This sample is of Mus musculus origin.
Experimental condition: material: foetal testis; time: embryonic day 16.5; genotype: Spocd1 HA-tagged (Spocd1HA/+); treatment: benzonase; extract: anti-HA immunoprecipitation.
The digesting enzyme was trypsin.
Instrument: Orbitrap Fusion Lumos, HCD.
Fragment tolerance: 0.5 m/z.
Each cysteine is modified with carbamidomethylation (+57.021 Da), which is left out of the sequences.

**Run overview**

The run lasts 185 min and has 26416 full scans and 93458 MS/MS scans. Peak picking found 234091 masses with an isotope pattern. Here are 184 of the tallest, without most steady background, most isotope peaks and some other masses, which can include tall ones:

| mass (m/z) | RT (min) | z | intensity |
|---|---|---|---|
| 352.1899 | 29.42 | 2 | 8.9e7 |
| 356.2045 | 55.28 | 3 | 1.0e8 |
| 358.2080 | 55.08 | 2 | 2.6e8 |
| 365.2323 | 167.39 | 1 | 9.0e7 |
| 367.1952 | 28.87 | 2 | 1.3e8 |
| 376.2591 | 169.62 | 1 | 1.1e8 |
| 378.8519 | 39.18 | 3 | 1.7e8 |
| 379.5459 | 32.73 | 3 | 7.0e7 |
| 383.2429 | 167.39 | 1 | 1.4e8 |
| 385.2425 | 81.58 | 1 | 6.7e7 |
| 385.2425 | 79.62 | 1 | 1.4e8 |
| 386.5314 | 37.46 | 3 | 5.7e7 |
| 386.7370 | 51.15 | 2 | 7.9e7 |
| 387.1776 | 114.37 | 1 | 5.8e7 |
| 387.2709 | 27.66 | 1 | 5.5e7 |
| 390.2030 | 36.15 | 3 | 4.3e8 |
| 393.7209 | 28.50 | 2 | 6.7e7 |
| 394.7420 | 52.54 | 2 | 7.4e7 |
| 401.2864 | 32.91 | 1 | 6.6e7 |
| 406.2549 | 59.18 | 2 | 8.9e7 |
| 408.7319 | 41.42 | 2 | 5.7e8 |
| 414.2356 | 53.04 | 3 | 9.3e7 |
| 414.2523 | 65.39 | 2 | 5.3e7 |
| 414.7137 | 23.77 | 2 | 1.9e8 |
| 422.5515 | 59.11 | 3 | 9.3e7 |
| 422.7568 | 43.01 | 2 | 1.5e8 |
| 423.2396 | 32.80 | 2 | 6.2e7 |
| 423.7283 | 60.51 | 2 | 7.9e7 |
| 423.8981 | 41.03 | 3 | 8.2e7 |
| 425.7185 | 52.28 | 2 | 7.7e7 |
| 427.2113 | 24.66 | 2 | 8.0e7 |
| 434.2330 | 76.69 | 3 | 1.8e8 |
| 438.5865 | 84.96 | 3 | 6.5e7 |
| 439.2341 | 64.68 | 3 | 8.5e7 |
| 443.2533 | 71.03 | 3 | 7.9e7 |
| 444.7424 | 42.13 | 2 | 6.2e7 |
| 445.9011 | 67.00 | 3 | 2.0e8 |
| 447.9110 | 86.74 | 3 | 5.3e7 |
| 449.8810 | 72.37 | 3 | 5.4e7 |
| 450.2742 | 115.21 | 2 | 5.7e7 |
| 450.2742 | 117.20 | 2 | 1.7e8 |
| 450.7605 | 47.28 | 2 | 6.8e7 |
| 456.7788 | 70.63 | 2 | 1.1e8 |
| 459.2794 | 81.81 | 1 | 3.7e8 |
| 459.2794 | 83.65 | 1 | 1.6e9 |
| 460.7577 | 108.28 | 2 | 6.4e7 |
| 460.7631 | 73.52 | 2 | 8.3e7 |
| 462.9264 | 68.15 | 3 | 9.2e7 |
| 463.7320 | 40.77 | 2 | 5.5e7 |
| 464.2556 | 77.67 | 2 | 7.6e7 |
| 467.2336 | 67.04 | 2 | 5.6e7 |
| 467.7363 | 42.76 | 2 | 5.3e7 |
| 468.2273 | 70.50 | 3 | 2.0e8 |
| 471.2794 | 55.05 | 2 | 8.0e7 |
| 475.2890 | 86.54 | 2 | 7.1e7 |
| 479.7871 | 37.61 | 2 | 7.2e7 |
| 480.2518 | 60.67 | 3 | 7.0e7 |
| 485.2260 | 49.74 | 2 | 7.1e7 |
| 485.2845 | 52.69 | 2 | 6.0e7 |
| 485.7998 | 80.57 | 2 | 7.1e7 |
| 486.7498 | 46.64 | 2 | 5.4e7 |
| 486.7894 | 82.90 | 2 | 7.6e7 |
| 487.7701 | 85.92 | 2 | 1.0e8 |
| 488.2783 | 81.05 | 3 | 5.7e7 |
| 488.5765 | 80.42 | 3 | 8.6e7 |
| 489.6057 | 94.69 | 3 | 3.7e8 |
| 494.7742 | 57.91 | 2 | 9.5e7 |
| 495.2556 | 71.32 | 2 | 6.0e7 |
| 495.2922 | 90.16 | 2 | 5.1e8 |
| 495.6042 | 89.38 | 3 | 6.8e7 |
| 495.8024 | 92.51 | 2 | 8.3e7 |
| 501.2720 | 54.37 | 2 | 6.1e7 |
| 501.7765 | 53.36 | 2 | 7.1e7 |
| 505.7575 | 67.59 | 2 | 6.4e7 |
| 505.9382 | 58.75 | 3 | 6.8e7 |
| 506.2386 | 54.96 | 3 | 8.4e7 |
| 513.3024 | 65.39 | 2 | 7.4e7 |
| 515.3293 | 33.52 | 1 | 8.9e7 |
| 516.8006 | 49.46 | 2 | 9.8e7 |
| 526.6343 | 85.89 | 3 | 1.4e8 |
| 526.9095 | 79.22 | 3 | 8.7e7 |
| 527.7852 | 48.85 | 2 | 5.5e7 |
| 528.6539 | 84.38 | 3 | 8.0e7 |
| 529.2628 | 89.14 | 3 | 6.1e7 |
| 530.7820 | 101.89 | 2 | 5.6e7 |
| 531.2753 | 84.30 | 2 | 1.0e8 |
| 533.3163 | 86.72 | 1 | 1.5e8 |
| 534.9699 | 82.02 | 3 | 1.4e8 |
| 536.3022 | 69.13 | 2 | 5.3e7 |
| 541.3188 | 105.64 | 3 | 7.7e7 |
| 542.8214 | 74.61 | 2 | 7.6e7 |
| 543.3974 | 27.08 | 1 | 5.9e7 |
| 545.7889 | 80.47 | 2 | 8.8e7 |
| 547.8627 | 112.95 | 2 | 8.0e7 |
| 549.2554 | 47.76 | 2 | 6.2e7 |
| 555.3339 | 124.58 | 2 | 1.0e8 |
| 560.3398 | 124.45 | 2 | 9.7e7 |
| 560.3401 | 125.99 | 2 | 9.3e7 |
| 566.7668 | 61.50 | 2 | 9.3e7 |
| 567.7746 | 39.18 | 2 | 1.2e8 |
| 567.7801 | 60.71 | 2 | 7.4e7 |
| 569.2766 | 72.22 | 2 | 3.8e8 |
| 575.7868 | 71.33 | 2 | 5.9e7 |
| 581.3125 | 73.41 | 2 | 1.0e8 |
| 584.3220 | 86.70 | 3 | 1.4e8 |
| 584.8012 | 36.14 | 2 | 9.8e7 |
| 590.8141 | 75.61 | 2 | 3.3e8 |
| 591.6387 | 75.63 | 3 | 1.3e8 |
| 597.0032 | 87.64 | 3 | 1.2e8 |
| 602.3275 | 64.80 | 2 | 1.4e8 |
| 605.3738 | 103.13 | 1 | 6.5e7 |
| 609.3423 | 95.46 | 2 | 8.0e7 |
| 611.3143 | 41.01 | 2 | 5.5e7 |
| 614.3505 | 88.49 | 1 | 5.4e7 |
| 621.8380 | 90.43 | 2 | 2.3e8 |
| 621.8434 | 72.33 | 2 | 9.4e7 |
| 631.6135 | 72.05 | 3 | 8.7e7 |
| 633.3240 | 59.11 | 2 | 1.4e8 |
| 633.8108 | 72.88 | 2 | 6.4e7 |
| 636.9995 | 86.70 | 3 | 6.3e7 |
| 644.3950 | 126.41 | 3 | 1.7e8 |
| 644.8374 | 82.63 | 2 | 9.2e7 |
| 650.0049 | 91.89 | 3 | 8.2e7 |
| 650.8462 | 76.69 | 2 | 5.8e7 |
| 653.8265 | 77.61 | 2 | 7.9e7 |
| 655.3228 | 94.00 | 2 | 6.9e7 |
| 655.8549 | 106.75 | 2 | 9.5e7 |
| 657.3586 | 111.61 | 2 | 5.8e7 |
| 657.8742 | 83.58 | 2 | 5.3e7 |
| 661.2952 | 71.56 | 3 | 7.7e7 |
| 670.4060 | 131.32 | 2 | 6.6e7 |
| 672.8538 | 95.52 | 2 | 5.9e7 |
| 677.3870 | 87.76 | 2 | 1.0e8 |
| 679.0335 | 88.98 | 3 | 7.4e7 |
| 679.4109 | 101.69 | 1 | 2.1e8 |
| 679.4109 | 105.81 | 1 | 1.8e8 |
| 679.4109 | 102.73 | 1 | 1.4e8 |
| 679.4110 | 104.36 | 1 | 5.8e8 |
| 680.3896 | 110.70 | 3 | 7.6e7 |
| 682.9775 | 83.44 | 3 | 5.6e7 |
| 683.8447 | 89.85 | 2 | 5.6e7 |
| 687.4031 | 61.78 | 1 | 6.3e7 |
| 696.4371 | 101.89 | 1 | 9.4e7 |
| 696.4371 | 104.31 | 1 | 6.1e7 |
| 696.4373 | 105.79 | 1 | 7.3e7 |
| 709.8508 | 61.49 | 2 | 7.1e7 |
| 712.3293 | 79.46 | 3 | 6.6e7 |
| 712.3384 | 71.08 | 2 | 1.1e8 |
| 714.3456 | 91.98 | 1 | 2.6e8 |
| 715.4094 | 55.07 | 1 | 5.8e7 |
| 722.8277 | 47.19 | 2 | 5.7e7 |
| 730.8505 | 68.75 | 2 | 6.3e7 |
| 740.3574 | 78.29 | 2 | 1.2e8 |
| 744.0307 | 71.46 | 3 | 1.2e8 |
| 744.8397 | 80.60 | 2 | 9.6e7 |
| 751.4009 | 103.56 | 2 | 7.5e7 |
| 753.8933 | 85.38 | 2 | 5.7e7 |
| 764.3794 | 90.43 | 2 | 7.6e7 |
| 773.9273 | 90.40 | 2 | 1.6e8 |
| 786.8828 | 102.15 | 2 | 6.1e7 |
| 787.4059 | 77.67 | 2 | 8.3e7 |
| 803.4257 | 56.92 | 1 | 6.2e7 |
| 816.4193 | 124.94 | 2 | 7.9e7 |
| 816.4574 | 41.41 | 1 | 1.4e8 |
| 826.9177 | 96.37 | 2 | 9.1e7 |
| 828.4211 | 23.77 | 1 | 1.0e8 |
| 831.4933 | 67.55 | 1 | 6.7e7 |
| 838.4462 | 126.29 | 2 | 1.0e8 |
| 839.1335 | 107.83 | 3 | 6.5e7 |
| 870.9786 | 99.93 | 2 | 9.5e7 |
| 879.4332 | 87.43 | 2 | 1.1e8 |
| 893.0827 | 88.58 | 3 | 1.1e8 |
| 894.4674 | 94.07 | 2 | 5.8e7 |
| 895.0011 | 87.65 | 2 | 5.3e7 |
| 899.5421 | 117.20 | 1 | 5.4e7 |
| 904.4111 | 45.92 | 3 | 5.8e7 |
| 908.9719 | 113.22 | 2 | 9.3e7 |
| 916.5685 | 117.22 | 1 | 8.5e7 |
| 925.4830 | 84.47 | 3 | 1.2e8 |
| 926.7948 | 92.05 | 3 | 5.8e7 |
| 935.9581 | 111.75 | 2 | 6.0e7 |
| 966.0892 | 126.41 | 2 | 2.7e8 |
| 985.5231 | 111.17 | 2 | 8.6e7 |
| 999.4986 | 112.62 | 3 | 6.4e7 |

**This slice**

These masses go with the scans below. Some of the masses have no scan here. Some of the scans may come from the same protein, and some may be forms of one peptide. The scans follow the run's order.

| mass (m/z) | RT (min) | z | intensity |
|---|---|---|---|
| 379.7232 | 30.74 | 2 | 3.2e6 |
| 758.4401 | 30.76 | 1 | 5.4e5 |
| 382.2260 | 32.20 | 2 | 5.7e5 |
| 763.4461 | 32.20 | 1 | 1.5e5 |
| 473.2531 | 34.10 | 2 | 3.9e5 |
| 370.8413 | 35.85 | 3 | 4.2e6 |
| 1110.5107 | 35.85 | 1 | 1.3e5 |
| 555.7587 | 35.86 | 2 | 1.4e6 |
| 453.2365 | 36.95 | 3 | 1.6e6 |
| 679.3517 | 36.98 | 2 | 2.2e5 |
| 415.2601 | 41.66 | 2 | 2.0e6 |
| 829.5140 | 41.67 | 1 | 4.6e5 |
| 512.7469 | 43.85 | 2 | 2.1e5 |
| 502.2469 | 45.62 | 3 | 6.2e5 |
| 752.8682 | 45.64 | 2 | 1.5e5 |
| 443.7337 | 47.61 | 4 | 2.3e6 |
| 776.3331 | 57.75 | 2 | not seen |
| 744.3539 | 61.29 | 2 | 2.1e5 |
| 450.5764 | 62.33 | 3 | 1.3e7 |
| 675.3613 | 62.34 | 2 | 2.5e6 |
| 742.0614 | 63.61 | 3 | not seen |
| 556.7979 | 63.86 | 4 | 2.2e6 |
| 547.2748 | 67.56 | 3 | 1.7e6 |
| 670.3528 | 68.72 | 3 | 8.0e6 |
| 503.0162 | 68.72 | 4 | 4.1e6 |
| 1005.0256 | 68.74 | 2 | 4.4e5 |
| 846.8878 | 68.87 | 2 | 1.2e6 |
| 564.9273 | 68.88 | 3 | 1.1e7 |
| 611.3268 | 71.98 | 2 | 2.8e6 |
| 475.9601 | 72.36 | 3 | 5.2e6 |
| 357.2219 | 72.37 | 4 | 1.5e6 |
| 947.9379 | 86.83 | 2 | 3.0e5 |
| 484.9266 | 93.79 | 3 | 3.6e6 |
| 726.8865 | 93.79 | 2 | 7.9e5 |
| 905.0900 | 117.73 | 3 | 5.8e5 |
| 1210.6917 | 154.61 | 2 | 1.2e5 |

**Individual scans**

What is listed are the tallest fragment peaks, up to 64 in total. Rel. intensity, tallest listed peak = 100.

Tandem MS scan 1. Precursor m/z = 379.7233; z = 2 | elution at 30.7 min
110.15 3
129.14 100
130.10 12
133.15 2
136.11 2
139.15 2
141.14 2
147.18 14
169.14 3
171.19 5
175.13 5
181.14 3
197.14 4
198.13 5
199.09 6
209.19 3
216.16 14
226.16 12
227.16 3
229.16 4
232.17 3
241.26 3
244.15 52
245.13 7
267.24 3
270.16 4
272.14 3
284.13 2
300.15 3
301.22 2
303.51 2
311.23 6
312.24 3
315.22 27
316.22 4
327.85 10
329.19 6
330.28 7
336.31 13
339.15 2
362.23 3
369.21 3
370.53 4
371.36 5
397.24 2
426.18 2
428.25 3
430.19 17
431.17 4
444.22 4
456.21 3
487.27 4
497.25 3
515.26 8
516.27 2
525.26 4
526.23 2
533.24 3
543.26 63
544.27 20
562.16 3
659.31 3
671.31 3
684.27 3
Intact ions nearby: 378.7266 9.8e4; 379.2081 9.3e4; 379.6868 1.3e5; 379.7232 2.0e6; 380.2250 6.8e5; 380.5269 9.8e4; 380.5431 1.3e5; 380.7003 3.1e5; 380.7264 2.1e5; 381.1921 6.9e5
Ranked matches:
* SKLDAPK | 99%
Annotation: 147.18 [y(1)] | 244.15 [y(2)] | 315.22 [y(3)] | 430.19 [y(4)] | 543.26 [y(5)] | 671.31 [y(6)] | 336.31 [y(6)^2] | 216.16 [b(2)] | 329.19 [b(3)] | 444.22 [b(4)] | 515.26 [b(5)] | 129.14 [y(1)-H2O] | 226.16 [y(2)-H2O] | 525.26 [y(5)-H2O] | 198.13 [b(2)-H2O] | 199.09 [b(2)-NH3] | 311.23 [b(3)-H2O] | 426.18 [b(4)-H2O] | 497.25 [b(5)-H2O] | 487.27 [a(5)] | 431.17 [y(4) isotope] | 516.27 [b(5) isotope] | 544.27 [y(5) isotope]

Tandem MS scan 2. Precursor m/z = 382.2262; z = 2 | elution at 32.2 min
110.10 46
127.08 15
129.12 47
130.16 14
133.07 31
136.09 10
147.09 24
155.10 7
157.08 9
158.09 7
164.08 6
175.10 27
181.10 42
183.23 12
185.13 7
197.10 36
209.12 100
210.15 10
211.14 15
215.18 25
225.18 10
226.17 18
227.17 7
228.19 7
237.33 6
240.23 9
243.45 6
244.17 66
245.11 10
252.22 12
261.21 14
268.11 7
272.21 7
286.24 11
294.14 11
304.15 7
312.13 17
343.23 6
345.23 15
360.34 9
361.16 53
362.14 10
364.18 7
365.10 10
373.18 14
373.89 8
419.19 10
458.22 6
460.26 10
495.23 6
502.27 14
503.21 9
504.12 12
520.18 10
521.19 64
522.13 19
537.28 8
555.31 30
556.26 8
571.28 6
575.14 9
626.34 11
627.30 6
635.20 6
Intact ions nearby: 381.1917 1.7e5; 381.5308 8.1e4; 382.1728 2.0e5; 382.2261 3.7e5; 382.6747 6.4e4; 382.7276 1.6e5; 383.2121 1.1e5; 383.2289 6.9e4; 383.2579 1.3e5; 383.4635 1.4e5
Ranked matches:
* HAPLTPK | 99%
Annotation: 147.09 [y(1)] | 244.17 [y(2)] | 345.23 [y(3)] | 458.22 [y(4)] | 555.31 [y(5)] | 626.34 [y(6)] | 209.12 [b(2)] | 419.19 [b(4)] | 129.12 [y(1)-H2O] | 226.17 [y(2)-H2O] | 502.27 [b(5)-H2O] | 181.10 [a(2)] | 373.18 [precursor-H2O^2] | 556.26 [y(5) isotope]

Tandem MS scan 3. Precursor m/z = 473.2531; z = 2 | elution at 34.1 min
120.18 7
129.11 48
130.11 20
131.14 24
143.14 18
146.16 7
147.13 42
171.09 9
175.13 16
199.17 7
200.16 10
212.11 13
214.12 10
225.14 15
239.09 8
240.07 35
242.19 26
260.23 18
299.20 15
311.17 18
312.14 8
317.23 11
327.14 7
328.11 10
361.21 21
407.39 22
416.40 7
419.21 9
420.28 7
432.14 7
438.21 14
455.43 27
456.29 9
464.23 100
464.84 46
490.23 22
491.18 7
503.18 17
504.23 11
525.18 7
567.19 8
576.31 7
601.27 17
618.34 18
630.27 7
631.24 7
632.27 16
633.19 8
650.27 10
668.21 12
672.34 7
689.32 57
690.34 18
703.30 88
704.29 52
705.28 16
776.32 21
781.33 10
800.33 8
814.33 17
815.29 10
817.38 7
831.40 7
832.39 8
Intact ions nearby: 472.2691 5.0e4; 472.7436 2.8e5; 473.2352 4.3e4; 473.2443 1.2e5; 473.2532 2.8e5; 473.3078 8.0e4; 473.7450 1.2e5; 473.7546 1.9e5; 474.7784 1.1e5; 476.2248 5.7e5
Ranked matches:
* QQAQETLK | 99%
Annotation: 147.13 [y(1)] | 260.23 [y(2)] | 361.21 [y(3)] | 490.23 [y(4)] | 618.34 [y(5)] | 689.32 [y(6)] | 817.38 [y(7)] | 328.11 [b(3)] | 129.11 [y(1)-H2O] | 242.19 [y(2)-H2O] | 601.27 [y(5)-NH3] | 672.34 [y(6)-NH3] | 239.09 [b(2)-H2O] | 240.07 [b(2)-NH3] | 311.17 [b(3)-NH3] | 438.21 [b(4)-H2O] | 567.19 [b(5)-H2O] | 668.21 [b(6)-H2O] | 781.33 [b(7)-H2O] | 464.23 [precursor-H2O^2] | 491.18 [y(4) isotope] | 690.34 [y(6) isotope]

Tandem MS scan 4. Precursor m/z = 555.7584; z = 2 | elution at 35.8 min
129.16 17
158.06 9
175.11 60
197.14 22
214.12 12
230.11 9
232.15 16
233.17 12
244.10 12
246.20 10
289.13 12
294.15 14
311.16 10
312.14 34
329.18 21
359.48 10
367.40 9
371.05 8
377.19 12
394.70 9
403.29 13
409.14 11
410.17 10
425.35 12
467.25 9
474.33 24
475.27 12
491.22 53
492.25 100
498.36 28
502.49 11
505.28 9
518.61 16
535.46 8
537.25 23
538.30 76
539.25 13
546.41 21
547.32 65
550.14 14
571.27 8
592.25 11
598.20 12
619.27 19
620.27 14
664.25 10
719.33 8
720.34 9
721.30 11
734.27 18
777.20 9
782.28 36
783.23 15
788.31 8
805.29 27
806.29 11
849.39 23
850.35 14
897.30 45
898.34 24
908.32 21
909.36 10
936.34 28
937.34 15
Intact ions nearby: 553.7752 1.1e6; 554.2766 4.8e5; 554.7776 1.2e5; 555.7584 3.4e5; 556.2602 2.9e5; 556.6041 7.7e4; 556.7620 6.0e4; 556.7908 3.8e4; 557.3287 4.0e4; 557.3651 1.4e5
Ranked matches:
* GRDYQNAMR | 99%
Annotation: 175.11 [y(1)] | 377.19 [y(3)] | 491.22 [y(4)] | 246.20 [y(4)^2] | 619.27 [y(5)] | 782.28 [y(6)] | 897.30 [y(7)] | 214.12 [b(2)] | 329.18 [b(3)] | 492.25 [b(4)] | 734.27 [b(6)] | 805.29 [b(7)] | 936.34 [b(8)] | 158.06 [y(1)-NH3] | 289.13 [y(2)-NH3] | 197.14 [b(2)-NH3] | 311.16 [b(3)-H2O] | 312.14 [b(3)-NH3] | 788.31 [b(7)-NH3] | 783.23 [y(6) isotope] | 806.29 [b(7) isotope] | 898.34 [y(7) isotope] | 937.34 [b(8) isotope]

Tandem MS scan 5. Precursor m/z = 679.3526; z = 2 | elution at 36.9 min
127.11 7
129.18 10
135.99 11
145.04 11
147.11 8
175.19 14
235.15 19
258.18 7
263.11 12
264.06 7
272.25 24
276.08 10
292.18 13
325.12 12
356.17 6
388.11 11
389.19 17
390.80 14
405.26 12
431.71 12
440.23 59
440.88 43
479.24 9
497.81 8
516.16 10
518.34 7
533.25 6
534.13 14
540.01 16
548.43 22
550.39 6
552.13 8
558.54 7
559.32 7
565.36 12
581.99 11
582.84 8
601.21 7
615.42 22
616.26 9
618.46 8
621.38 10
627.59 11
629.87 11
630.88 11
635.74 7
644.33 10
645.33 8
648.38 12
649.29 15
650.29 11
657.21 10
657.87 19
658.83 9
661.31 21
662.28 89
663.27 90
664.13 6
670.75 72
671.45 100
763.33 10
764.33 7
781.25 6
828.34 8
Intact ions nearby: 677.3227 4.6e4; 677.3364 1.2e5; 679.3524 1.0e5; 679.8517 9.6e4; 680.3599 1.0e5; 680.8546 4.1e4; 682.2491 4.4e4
Ranked matches:
* VYTDVNTHRPR | 95%
Annotation: 175.19 [y(1)] | 272.25 [y(2)] | 565.36 [y(4)] | 390.80 [y(6)^2] | 440.23 [y(7)^2] | 497.81 [y(8)^2] | 629.87 [y(10)^2] | 263.11 [b(2)] | 479.24 [b(4)] | 648.38 [y(5)-H2O] | 235.15 [a(2)] | 550.39 [a(5)] | 548.43 [y(9)^2 or y(4)-NH3] | 670.75 [precursor-H2O^2] | 135.99 [imm. Y]

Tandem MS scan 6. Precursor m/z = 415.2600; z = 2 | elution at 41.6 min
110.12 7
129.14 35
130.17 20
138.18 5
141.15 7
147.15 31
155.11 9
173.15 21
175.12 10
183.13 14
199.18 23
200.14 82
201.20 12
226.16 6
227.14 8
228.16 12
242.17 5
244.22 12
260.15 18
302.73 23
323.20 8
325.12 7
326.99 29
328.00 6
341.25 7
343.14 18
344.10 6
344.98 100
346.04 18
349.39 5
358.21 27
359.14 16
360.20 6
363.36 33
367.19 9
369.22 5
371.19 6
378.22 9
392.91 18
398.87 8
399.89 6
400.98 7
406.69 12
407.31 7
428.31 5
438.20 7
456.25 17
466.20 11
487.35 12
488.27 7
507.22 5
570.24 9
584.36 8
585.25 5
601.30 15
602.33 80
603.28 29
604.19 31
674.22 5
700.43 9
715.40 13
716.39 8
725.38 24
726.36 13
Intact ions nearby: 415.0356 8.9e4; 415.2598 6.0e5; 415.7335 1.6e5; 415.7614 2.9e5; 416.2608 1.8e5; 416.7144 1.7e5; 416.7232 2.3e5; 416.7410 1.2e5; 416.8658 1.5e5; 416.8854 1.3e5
Ranked matches:
* NIDKVLK | 99%
Annotation: 147.15 [y(1)] | 260.15 [y(2)] | 487.35 [y(4)] | 244.22 [y(4)^2] | 602.33 [y(5)] | 715.40 [y(6)] | 358.21 [y(6)^2] | 228.16 [b(2)] | 343.14 [b(3)] | 570.24 [b(5)] | 129.14 [y(1)-H2O] | 242.17 [y(2)-H2O] | 341.25 [y(3)-H2O] | 584.36 [y(5)-H2O] | 325.12 [b(3)-H2O] | 200.14 [a(2)] | 603.28 [y(5) isotope]

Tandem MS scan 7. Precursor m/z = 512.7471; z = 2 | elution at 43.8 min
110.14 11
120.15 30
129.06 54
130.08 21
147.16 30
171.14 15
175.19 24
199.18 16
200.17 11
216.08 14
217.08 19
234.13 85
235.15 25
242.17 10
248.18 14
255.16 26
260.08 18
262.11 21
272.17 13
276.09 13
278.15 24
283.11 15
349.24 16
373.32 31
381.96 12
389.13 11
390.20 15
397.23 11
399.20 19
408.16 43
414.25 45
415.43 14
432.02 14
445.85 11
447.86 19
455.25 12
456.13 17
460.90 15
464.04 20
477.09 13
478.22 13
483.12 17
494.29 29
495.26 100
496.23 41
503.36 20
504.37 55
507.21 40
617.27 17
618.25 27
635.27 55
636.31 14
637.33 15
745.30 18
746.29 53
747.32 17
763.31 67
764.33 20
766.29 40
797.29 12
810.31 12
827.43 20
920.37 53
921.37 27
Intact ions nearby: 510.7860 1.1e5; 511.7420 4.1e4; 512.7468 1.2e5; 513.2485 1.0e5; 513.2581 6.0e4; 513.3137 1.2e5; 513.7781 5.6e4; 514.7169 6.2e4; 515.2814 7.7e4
Ranked matches:
* NFQQVCTK | 99%
Annotation: 147.16 [y(1)] | 248.18 [y(2)] | 408.16 [y(3)] | 507.21 [y(4)] | 635.27 [y(5)] | 763.31 [y(6)] | 262.11 [b(2)] | 390.20 [b(3)] | 617.27 [b(5)] | 129.06 [y(1)-H2O] | 618.25 [y(5)-NH3] | 745.30 [y(6)-H2O] | 234.13 [a(2)] | 120.15 [imm. F] | 636.31 [y(5) isotope] | 764.33 [y(6) isotope]

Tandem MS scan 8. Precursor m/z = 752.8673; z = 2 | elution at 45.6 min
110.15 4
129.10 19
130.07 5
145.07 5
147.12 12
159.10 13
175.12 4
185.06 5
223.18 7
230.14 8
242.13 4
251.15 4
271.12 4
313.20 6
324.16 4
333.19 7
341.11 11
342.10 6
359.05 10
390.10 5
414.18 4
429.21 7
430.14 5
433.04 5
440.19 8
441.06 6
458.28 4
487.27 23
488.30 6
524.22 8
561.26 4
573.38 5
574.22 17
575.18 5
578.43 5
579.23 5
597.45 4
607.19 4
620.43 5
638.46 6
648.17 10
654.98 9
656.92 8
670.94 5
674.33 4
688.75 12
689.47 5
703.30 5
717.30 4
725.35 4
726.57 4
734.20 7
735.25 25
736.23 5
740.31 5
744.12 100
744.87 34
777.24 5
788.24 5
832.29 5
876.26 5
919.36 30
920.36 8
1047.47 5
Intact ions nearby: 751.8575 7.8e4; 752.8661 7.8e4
Ranked matches:
* QTEVKSEESPGWK | 99%
Annotation: 147.12 [y(1)] | 333.19 [y(2)] | 390.10 [y(3)] | 487.27 [y(4)] | 574.22 [y(5)] | 703.30 [y(6)] | 832.29 [y(7)] | 919.36 [y(8)] | 1047.47 [y(9)] | 524.22 [y(9)^2] | 688.75 [y(12)^2] | 230.14 [b(2)] | 359.05 [b(3)] | 458.28 [b(4)] | 129.10 [y(1)-H2O] | 341.11 [b(3)-H2O] | 440.19 [b(4)-H2O] | 744.12 [precursor-H2O^2] | 159.10 [imm. W] | 488.30 [y(4) isotope] | 575.18 [y(5) isotope] | 920.36 [y(8) isotope]

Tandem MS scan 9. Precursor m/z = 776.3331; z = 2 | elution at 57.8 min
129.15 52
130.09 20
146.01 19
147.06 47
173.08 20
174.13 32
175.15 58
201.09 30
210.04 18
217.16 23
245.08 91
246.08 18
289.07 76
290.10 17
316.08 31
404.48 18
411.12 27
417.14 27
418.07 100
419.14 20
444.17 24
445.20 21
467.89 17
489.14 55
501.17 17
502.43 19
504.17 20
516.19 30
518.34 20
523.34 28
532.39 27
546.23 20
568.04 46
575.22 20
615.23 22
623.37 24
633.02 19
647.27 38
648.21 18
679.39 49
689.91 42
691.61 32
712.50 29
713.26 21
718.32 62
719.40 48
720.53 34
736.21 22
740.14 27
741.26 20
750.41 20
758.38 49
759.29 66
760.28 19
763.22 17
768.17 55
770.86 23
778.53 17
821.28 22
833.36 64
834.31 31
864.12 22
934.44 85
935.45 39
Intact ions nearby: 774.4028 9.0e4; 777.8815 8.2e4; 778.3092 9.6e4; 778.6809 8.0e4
Ranked matches:
* [+42.0106]-MDEAETDATENKR | 99%
Annotation: 175.15 [y(1)] | 417.14 [y(3)] | 546.23 [y(4)] | 647.27 [y(5)] | 718.32 [y(6)] | 833.36 [y(7)] | 934.44 [y(8)] | 467.89 [y(8)^2] | 532.39 [y(9)^2] | 568.04 [y(10)^2] | 689.91 [y(12)^2] | 174.13 [b(1)] | 289.07 [b(2)] | 418.07 [b(3)] | 489.14 [b(4)] | 146.01 [a(1)] | 419.14 [b(3) isotope] | 648.21 [y(5) isotope] | 935.45 [y(8) isotope]

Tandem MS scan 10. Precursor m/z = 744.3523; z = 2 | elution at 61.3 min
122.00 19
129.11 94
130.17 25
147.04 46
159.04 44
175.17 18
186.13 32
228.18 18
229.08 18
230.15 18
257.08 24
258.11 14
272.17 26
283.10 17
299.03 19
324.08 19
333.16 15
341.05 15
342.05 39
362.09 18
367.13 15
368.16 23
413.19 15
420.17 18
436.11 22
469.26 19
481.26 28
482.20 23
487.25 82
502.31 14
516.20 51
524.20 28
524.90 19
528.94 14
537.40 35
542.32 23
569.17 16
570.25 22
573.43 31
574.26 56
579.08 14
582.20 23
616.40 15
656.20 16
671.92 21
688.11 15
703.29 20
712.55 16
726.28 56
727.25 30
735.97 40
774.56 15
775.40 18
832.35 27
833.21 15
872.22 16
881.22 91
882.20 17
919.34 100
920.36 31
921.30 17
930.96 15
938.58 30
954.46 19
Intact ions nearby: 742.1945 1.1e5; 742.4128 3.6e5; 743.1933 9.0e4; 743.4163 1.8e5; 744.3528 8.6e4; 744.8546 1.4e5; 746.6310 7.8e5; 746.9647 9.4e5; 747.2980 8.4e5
Relative to scan 8, the neutral mass is about 17.03 Da lighter. Recurring here: scan 8's y(1), y(2), y(4), y(5), y(6), y(7), y(8) and y(9)^2. Moved by the same mass: that scan's b(3) to 342.05.
Ranked matches:
* [-17.0265]-QTEVKSEESPGWK | 99%
Annotation: 147.04 [y(1)] | 333.16 [y(2)] | 487.25 [y(4)] | 574.26 [y(5)] | 703.29 [y(6)] | 832.35 [y(7)] | 919.34 [y(8)] | 524.20 [y(9)^2] | 342.05 [b(3)] | 569.17 [b(5)] | 656.20 [b(6)] | 129.11 [y(1)-H2O] | 469.26 [y(4)-H2O] | 324.08 [b(3)-H2O] | 413.19 [a(4)] | 159.04 [imm. W] | 833.21 [y(7) isotope] | 920.36 [y(8) isotope]

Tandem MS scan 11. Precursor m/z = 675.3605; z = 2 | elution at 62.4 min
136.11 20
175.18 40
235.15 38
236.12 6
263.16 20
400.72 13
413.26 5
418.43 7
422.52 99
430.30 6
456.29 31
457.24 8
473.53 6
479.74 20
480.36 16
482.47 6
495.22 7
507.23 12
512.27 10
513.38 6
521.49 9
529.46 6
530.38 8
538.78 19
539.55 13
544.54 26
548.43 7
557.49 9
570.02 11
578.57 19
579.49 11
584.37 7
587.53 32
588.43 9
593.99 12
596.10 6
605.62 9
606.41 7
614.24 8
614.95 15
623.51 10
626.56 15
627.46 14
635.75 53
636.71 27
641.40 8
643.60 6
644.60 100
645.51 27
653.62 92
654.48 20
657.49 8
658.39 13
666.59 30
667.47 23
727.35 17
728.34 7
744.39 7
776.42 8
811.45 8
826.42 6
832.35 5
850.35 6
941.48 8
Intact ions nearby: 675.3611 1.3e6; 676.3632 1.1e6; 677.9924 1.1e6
Ranked matches:
* YVEDVTNVVRR | 99%
Annotation: 175.18 [y(1)] | 430.30 [y(3)] | 529.46 [y(4)] | 744.39 [y(6)] | 422.52 [y(7)^2] | 479.74 [y(8)^2] | 544.54 [y(9)^2] | 593.99 [y(10)^2] | 263.16 [b(2)] | 507.23 [b(4)] | 512.27 [y(4)-NH3] | 727.35 [y(6)-NH3] | 826.42 [y(7)-NH3] | 941.48 [y(8)-NH3] | 235.15 [a(2)] | 666.59 [precursor-H2O^2] | 728.34 [y(6)-NH3 isotope]

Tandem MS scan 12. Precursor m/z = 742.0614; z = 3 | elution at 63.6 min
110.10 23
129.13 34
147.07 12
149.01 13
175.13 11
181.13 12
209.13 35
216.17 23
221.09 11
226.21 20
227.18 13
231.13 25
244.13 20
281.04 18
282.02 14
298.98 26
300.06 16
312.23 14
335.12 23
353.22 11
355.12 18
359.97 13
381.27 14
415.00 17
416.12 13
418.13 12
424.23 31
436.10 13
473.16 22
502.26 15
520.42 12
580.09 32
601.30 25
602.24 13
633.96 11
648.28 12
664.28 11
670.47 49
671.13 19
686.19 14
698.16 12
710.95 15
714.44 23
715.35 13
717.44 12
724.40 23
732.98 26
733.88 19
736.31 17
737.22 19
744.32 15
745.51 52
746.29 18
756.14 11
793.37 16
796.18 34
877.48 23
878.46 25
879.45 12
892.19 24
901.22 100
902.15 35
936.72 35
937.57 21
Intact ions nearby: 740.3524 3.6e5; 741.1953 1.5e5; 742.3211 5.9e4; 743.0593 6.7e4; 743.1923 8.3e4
Ranked matches:
* SKHAPLTPKEEEYLQAQVR | 99%
Annotation: 175.13 [y(1)] | 473.16 [y(4)] | 601.30 [y(5)] | 714.44 [y(6)] | 877.48 [y(7)] | 745.51 [y(12)^2] | 796.18 [y(13)^2] | 901.22 [y(15)^2] | 936.72 [y(16)^2] | 670.47 [y(17)^3] | 216.17 [b(2)] | 353.22 [b(3)] | 424.23 [b(4)] | 756.14 [b(13)^2] | 717.44 [b(7)-H2O] | 110.10 [imm. H] | 602.24 [y(5) isotope] | 715.35 [y(6) isotope]

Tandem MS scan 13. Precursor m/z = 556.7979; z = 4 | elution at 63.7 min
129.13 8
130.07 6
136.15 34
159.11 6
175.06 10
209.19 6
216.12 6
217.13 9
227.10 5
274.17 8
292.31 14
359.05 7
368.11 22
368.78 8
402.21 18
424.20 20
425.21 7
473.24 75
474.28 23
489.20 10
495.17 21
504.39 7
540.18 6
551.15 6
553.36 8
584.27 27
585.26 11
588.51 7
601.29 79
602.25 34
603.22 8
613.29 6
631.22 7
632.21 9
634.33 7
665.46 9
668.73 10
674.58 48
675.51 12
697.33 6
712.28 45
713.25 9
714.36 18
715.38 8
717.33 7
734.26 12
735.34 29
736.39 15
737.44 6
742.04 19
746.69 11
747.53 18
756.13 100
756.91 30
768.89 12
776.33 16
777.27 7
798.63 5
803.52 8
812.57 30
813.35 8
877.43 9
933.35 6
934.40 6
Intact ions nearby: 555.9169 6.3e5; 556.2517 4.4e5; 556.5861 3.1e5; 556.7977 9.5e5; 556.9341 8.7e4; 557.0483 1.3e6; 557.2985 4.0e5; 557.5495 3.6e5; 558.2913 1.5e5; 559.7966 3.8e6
The same neutral mass as scan 12, in a different charge state and at about the same time. The peaks in common include scan 12's b(2), b(4), b(13)^2, y(1), y(4), y(5), y(6) and y(7).
Ranked matches:
* SKHAPLTPKEEEYLQAQVR | 99%
Annotation: 175.06 [y(1)] | 274.17 [y(2)] | 402.21 [y(3)] | 473.24 [y(4)] | 601.29 [y(5)] | 714.36 [y(6)] | 877.43 [y(7)] | 216.12 [b(2)] | 424.20 [b(4)] | 634.33 [b(6)] | 735.34 [b(7)] | 368.11 [b(7)^2] | 674.58 [b(12)^2] | 756.13 [b(13)^2] | 812.57 [b(14)^2] | 584.27 [y(5)-NH3] | 717.33 [b(7)-H2O] | 665.46 [b(12)-H2O^2] | 803.52 [b(14)-H2O^2] | 136.15 [imm. Y] | 425.21 [b(4) isotope] | 474.28 [y(4) isotope] | 585.26 [y(5)-NH3 isotope] | 602.25 [y(5) isotope] | 715.38 [y(6) isotope] | 736.39 [b(7) isotope]

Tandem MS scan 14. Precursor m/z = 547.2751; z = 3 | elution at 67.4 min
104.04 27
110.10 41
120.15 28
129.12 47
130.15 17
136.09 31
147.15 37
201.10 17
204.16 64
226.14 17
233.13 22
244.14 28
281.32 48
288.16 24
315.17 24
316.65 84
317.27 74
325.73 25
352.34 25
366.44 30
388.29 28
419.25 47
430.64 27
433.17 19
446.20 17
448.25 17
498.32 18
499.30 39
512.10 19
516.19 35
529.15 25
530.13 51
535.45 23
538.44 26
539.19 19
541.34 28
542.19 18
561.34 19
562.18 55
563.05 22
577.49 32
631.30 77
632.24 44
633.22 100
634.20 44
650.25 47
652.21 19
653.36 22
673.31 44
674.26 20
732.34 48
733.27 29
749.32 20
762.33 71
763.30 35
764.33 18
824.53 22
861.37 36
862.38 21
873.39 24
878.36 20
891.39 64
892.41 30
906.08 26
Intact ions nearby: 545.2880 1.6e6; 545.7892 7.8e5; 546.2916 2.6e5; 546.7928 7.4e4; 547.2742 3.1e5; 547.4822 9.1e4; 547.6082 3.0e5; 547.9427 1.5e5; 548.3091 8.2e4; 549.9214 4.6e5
Ranked matches:
* QALHEAVEMDQAIGK | 99%
Annotation: 147.15 [y(1)] | 204.16 [y(2)] | 317.27 [y(3)] | 388.29 [y(4)] | 516.19 [y(5)] | 631.30 [y(6)] | 762.33 [y(7)] | 891.39 [y(8)] | 446.20 [y(8)^2] | 650.25 [b(6)] | 325.73 [b(6)^2] | 749.32 [b(7)] | 878.36 [b(8)] | 129.12 [y(1)-H2O] | 498.32 [y(5)-H2O] | 433.17 [b(4)-NH3] | 561.34 [b(5)-H2O] | 430.64 [b(8)-H2O^2] | 653.36 [b(12)-H2O^2] | 541.34 [precursor-H2O^3] | 104.04 [imm. M] | 110.10 [imm. H] | 763.30 [y(7) isotope] | 892.41 [y(8) isotope]

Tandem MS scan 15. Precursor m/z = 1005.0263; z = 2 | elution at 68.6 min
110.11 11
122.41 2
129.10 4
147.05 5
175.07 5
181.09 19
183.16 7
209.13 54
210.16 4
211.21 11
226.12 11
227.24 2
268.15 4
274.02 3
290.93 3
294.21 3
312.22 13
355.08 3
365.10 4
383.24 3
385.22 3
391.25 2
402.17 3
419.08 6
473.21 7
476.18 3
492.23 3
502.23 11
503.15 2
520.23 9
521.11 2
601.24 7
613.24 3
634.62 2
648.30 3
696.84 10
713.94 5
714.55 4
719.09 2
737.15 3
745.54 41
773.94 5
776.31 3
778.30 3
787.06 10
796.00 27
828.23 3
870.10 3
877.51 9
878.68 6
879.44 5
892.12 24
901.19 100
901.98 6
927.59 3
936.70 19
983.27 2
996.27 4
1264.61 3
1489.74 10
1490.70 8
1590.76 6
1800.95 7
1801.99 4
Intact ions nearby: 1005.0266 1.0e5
Against scan 12, the neutral mass is about 215.12 Da lighter. Recurring here: scan 12's y(1), y(4), y(5), y(6), y(7), y(13)^2, y(15)^2 and y(16)^2. Moved by the same mass, divided by the ion's charge: that scan's b(4) to 209.13 (b(2) here), b(13)^2 to 648.30 (b(11)^2 here).
Ranked matches:
* HAPLTPKEEEYLQAQVR | 99%
Annotation: 175.07 [y(1)] | 473.21 [y(4)] | 601.24 [y(5)] | 714.55 [y(6)] | 877.51 [y(7)] | 1264.61 [y(10)] | 696.84 [y(11)^2] | 1489.74 [y(12)] | 796.00 [y(13)^2] | 1800.95 [y(15)] | 901.19 [y(15)^2] | 936.70 [y(16)^2] | 209.13 [b(2)] | 419.08 [b(4)] | 520.23 [b(5)] | 648.30 [b(11)^2] | 385.22 [y(3)-NH3] | 787.06 [y(13)-H2O^2] | 892.12 [y(15)-H2O^2] | 502.23 [b(5)-H2O] | 181.09 [a(2)] | 391.25 [a(4)] | 492.23 [a(5)] | 745.54 [y(12)^2 or b(7)] | 503.15 [b(5)-H2O isotope] | 521.11 [b(5) isotope] | 878.68 [y(7) isotope] | 1490.70 [y(12) isotope] | 1801.99 [y(15) isotope]

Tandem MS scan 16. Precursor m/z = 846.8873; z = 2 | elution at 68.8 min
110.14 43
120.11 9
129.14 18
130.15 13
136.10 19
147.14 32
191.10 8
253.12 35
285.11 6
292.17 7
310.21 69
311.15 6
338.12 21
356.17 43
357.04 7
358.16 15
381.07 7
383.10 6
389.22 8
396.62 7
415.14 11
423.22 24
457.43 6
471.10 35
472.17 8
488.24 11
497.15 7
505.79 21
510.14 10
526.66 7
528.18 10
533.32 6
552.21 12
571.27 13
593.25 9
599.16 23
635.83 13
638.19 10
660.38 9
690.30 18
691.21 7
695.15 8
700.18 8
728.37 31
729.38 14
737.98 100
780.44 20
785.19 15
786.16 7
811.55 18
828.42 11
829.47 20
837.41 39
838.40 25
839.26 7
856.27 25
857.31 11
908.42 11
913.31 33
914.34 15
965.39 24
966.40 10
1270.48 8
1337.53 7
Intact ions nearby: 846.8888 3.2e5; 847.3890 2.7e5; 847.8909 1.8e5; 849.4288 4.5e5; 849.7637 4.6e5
Ranked matches:
* AFHDQEGAGPMEIYK | 99%
Annotation: 147.14 [y(1)] | 310.21 [y(2)] | 423.22 [y(3)] | 552.21 [y(4)] | 780.44 [y(6)] | 837.41 [y(7)] | 908.42 [y(8)] | 965.39 [y(9)] | 1337.53 [y(12)] | 737.98 [y(13)^2] | 811.55 [y(14)^2] | 356.17 [b(3)] | 471.10 [b(4)] | 599.16 [b(5)] | 728.37 [b(6)] | 785.19 [b(7)] | 856.27 [b(8)] | 913.31 [b(9)] | 457.43 [b(9)^2] | 505.79 [b(10)^2] | 1270.48 [b(12)] | 635.83 [b(12)^2] | 129.14 [y(1)-H2O] | 292.17 [y(2)-H2O] | 660.38 [y(12)-H2O^2] | 338.12 [b(3)-H2O] | 191.10 [a(2)] | 700.18 [a(6)] | 571.27 [a(5) or b(11)^2] | 110.14 [imm. H] | 120.11 [imm. F] | 136.10 [imm. Y] | 357.04 [b(3) isotope] | 472.17 [b(4) isotope] | 729.38 [b(6) isotope] | 786.16 [b(7) isotope] | 838.40 [y(7) isotope] | 857.31 [b(8) isotope] | 914.34 [b(9) isotope] | 966.40 [y(9) isotope]

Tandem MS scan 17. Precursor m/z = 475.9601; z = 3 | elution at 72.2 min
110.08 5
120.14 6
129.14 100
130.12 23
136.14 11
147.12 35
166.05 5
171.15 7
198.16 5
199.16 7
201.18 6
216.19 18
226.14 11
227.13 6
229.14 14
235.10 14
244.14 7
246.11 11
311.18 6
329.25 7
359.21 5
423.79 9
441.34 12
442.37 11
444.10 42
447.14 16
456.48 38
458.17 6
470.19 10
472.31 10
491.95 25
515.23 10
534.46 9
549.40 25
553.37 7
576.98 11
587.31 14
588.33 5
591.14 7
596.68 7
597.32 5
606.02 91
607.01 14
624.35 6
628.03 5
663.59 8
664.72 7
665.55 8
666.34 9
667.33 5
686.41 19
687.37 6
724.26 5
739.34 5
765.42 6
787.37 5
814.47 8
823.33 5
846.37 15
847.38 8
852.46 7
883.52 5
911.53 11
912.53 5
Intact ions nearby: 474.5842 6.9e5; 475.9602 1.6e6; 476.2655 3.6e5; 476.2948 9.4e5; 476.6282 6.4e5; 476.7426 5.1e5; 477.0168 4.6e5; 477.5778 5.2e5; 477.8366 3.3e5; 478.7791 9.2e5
Compared with scan 1, the neutral mass is about 667.43 Da heavier. The peaks in common include scan 1's b(2), b(3), b(4), b(5) and y(1). Shifted by that mass: scan 1's y(2) to 911.53 (y(8) here).
Ranked matches:
* SKLDAPKVDLLVK | 99%
Annotation: 147.12 [y(1)] | 246.11 [y(2)] | 359.21 [y(3)] | 472.31 [y(4)] | 587.31 [y(5)] | 686.41 [y(6)] | 814.47 [y(7)] | 911.53 [y(8)] | 456.48 [y(8)^2] | 491.95 [y(9)^2] | 549.40 [y(10)^2] | 606.02 [y(11)^2] | 216.19 [b(2)] | 329.25 [b(3)] | 444.10 [b(4)] | 515.23 [b(5)] | 534.46 [b(10)^2] | 129.14 [y(1)-H2O] | 229.14 [y(2)-NH3] | 198.16 [b(2)-H2O] | 311.18 [b(3)-H2O] | 447.14 [y(12)^3 or y(8)-H2O^2] | 470.19 [precursor-H2O^3] | 588.33 [y(5) isotope] | 687.37 [y(6) isotope] | 912.53 [y(8) isotope]

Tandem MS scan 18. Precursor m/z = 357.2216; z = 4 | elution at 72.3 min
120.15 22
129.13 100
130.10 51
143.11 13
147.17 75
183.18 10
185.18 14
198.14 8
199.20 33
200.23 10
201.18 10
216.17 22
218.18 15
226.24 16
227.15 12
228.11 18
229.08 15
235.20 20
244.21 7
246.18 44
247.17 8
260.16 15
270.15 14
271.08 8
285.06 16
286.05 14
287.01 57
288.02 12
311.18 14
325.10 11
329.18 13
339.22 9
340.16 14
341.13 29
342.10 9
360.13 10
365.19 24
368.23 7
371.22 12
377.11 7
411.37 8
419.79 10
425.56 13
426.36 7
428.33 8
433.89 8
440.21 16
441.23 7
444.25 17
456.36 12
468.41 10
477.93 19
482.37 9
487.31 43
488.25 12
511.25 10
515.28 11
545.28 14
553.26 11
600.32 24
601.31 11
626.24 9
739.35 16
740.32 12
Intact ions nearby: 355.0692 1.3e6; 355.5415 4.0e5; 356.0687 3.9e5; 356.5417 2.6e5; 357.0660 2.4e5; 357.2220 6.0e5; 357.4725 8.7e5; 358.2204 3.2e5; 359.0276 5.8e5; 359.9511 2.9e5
The same neutral mass as scan 17, in a different charge state and at about the same time. The peaks in common include scan 17's b(2), b(3), b(4), b(5), y(1), y(2) and y(8)^2.
Ranked matches:
* SKLDAPKVDLLVK | 99%
Annotation: 147.17 [y(1)] | 246.18 [y(2)] | 456.36 [y(8)^2] | 216.17 [b(2)] | 329.18 [b(3)] | 444.25 [b(4)] | 515.28 [b(5)] | 477.93 [b(9)^2] | 129.13 [y(1)-H2O] | 198.14 [b(2)-H2O] | 199.20 [b(2)-NH3] | 311.18 [b(3)-H2O] | 411.37 [b(8)-H2O^2] | 487.31 [a(5)]

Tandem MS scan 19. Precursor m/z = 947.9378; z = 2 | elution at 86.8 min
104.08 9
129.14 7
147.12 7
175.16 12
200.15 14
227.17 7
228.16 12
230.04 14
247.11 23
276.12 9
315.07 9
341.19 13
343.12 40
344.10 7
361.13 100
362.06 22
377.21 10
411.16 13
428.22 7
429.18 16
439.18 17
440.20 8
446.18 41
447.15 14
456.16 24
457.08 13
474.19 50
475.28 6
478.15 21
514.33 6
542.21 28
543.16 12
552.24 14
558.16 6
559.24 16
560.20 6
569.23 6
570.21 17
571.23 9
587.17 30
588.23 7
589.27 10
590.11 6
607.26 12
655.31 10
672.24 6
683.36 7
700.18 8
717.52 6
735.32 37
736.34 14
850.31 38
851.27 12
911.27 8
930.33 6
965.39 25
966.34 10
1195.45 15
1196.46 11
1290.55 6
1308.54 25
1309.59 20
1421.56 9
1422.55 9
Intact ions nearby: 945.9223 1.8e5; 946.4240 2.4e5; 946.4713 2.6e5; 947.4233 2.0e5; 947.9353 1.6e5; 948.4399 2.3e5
Ranked matches:
* MDNLLLTEDDQETTTR | 99%
Annotation: 175.16 [y(1)] | 276.12 [y(2)] | 377.21 [y(3)] | 478.15 [y(4)] | 607.26 [y(5)] | 735.32 [y(6)] | 850.31 [y(7)] | 965.39 [y(8)] | 1195.45 [y(10)] | 1308.54 [y(11)] | 1421.56 [y(12)] | 247.11 [b(2)] | 361.13 [b(3)] | 474.19 [b(4)] | 587.17 [b(5)] | 700.18 [b(6)] | 930.33 [b(8)] | 1290.55 [y(11)-H2O] | 230.04 [b(2)-NH3] | 343.12 [b(3)-H2O] | 456.16 [b(4)-H2O] | 569.23 [b(5)-H2O] | 570.21 [b(5)-NH3] | 683.36 [b(6)-NH3] | 446.18 [a(4)] | 559.24 [a(5)] | 672.24 [a(6)] | 589.27 [y(5)-H2O or y(10)-H2O^2] | 362.06 [b(3) isotope] | 475.28 [b(4) isotope] | 588.23 [b(5) isotope] | 736.34 [y(6) isotope] | 851.27 [y(7) isotope] | 966.34 [y(8) isotope] | 1196.46 [y(10) isotope] | 1309.59 [y(11) isotope] | 1422.55 [y(12) isotope]

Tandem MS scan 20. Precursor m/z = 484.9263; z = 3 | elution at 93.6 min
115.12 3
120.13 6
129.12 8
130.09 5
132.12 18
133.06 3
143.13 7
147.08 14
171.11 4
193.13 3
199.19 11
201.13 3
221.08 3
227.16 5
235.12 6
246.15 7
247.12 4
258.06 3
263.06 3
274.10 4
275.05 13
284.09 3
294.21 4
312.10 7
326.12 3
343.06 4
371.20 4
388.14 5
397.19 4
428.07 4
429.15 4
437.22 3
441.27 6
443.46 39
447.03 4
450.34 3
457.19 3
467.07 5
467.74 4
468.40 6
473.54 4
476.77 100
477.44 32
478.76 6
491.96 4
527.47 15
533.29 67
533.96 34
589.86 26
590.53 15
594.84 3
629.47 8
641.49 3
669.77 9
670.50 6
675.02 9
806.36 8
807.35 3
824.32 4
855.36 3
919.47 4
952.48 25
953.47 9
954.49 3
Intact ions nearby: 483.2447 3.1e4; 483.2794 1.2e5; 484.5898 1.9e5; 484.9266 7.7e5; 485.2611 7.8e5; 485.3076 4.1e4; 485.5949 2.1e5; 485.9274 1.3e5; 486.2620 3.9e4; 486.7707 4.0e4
Ranked matches:
* NCLLPLREYFK | 99%
Annotation: 147.08 [y(1)] | 294.21 [y(2)] | 457.19 [y(3)] | 855.36 [y(6)] | 952.48 [y(7)] | 476.77 [y(7)^2] | 533.29 [y(8)^2] | 589.86 [y(9)^2] | 669.77 [y(10)^2] | 275.05 [b(2)] | 388.14 [b(3)] | 129.12 [y(1)-H2O] | 258.06 [b(2)-NH3] | 120.13 [imm. F] | 953.47 [y(7) isotope]

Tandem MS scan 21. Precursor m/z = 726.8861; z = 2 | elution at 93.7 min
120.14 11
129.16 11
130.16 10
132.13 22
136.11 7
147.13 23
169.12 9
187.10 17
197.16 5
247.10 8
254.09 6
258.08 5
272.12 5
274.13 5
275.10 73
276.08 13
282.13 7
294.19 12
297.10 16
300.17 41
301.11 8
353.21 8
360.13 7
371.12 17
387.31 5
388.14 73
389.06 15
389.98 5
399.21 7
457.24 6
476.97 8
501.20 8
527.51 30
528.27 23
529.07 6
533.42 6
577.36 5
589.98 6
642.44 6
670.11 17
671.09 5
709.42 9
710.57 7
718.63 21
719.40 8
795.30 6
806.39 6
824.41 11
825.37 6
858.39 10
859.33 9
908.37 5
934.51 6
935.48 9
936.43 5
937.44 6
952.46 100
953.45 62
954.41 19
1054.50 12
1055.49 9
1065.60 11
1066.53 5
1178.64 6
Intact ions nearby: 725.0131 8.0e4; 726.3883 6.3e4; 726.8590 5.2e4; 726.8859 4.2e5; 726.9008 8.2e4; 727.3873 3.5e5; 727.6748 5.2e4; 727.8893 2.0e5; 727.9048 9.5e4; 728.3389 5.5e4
The same neutral mass as scan 20, at another charge and at about the same time. Recurring here: that scan's y(1), y(2), y(3), y(7), y(7)^2, y(8)^2, y(9)^2 and y(10)^2.
Ranked matches:
* NCLLPLREYFK | 99%
Annotation: 147.13 [y(1)] | 294.19 [y(2)] | 457.24 [y(3)] | 952.46 [y(7)] | 476.97 [y(7)^2] | 1065.60 [y(8)] | 533.42 [y(8)^2] | 1178.64 [y(9)] | 589.98 [y(9)^2] | 670.11 [y(10)^2] | 275.10 [b(2)] | 388.14 [b(3)] | 501.20 [b(4)] | 129.16 [y(1)-H2O] | 934.51 [y(7)-H2O] | 935.48 [y(7)-NH3] | 258.08 [b(2)-NH3] | 371.12 [b(3)-NH3] | 247.10 [a(2)] | 360.13 [a(3)] | 718.63 [precursor-NH3^2] | 120.14 [imm. F] | 136.11 [imm. Y] | 389.06 [b(3) isotope] | 936.43 [y(7)-NH3 isotope] | 953.45 [y(7) isotope] | 1066.53 [y(8) isotope]

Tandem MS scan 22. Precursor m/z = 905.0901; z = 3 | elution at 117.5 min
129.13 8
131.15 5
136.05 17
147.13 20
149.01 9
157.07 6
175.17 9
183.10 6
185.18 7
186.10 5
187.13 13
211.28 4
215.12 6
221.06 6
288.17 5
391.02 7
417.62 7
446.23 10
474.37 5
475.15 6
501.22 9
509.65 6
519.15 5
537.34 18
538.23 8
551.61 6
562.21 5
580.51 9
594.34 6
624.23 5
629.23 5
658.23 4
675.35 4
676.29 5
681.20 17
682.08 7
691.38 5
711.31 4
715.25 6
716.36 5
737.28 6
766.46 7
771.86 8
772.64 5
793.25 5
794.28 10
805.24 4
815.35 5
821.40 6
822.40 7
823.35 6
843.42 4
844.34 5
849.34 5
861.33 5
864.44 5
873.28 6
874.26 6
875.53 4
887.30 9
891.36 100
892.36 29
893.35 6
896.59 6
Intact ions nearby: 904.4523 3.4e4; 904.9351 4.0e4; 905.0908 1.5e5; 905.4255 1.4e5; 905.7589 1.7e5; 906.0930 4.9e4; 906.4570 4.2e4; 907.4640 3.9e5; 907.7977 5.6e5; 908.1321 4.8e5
Ranked matches:
* DVEKWGPFDLVYGSTQPLGSSCDR | 90%
Annotation: 175.17 [y(1)] | 537.34 [y(4)] | 624.23 [y(5)] | 681.20 [y(6)] | 794.28 [y(7)] | 891.36 [y(8)] | 446.23 [y(8)^2] | 215.12 [b(2)] | 658.23 [b(5)] | 715.25 [b(6)] | 157.07 [y(1)-H2O] | 519.15 [y(4)-H2O] | 187.13 [a(2)] | 136.05 [imm. Y] | 538.23 [y(4) isotope] | 682.08 [y(6) isotope] | 892.36 [y(8) isotope]

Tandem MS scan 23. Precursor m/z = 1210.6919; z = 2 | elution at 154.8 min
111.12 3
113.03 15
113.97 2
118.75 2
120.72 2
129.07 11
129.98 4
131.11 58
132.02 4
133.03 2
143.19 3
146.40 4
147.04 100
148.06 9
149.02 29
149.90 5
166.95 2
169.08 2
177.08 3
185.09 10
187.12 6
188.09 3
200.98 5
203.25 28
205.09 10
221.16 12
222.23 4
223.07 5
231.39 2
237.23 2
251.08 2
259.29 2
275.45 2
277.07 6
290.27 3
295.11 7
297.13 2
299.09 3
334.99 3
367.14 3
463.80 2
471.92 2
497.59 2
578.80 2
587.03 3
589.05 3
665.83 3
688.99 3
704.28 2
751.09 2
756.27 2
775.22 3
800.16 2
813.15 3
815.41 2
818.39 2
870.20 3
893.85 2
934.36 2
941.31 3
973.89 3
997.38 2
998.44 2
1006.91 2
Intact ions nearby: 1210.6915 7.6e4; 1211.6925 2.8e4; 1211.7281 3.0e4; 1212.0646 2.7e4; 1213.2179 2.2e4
Ranked matches: no reliable match

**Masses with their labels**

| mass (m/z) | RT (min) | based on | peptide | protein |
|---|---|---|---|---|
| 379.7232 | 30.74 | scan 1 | SKLDAPK | Dnmt3l |
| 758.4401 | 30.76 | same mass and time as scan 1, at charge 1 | SKLDAPK | Dnmt3l |
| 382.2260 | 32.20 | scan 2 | HAPLTPK | Dnmt3l |
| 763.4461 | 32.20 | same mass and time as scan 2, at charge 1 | HAPLTPK | Dnmt3l |
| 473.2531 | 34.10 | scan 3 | QQAQETLK | Alpl |
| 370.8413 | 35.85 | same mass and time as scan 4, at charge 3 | GRDYQNAMR | Dnmt3l |
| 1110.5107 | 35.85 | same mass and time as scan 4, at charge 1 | GRDYQNAMR | Dnmt3l |
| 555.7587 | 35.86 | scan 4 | GRDYQNAMR | Dnmt3l |
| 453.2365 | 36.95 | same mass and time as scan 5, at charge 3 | VYTDVNTHRPR | Csnk2a1 |
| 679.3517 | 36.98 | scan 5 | VYTDVNTHRPR | Csnk2a1 |
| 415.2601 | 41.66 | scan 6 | NIDKVLK | Dnmt3l |
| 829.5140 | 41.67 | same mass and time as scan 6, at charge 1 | NIDKVLK | Dnmt3l |
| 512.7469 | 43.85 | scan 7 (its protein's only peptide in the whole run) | NFQQVCTK | Mob3c (rests on one peptide) |
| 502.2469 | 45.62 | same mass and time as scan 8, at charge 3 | QTEVKSEESPGWK | Rrp15 |
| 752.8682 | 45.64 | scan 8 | QTEVKSEESPGWK | Rrp15 |
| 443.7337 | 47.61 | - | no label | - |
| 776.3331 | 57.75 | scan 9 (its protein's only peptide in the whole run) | [+42.0106]-MDEAETDATENKR | Pcgf6 (rests on one peptide) |
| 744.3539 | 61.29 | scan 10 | [-17.0265]-QTEVKSEESPGWK | Rrp15 |
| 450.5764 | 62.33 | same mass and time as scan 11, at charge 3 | YVEDVTNVVRR | Dnmt3l |
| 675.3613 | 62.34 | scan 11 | YVEDVTNVVRR | Dnmt3l |
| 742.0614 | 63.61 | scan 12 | SKHAPLTPKEEEYLQAQVR | Dnmt3l |
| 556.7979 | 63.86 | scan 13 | SKHAPLTPKEEEYLQAQVR | Dnmt3l |
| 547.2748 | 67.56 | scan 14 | QALHEAVEMDQAIGK | Alpl |
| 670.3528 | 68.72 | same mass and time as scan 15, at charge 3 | HAPLTPKEEEYLQAQVR | Dnmt3l |
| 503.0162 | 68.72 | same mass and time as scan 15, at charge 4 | HAPLTPKEEEYLQAQVR | Dnmt3l |
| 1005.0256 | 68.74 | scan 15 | HAPLTPKEEEYLQAQVR | Dnmt3l |
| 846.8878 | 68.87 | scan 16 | AFHDQEGAGPMEIYK | Dnmt3l |
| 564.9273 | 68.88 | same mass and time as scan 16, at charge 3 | AFHDQEGAGPMEIYK | Dnmt3l |
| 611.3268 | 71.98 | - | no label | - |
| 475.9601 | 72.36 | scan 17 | SKLDAPKVDLLVK | Dnmt3l |
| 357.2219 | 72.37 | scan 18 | SKLDAPKVDLLVK | Dnmt3l |
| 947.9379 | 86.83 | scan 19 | MDNLLLTEDDQETTTR | Dnmt3l |
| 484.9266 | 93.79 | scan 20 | NCLLPLREYFK | Dnmt3l |
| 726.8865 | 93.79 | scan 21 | NCLLPLREYFK | Dnmt3l |
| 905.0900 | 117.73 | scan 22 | DVEKWGPFDLVYGSTQPLGSSCDR | Dnmt3l |
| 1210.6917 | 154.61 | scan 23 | no label | - |

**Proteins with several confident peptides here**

- Scans 1, 2, 4, 6, 11, 12, 13, 15, 16, 17, 18, 19, 20, 21 and 22: 12 peptides of DNA (cytosine-5)-methyltransferase 3-like (Dnmt3l, Q9CWR8). These scans cover residues 200-214, 232-238, 256-290, 321-336, 350-358, 368-386 and 389-412 of its 421 residues.
- Scans 3 and 14: 2 peptides of Alkaline phosphatase, tissue-nonspecific isozyme (Alpl, P09242). These scans cover residues 31-38 and 347-361 of its 524 residues.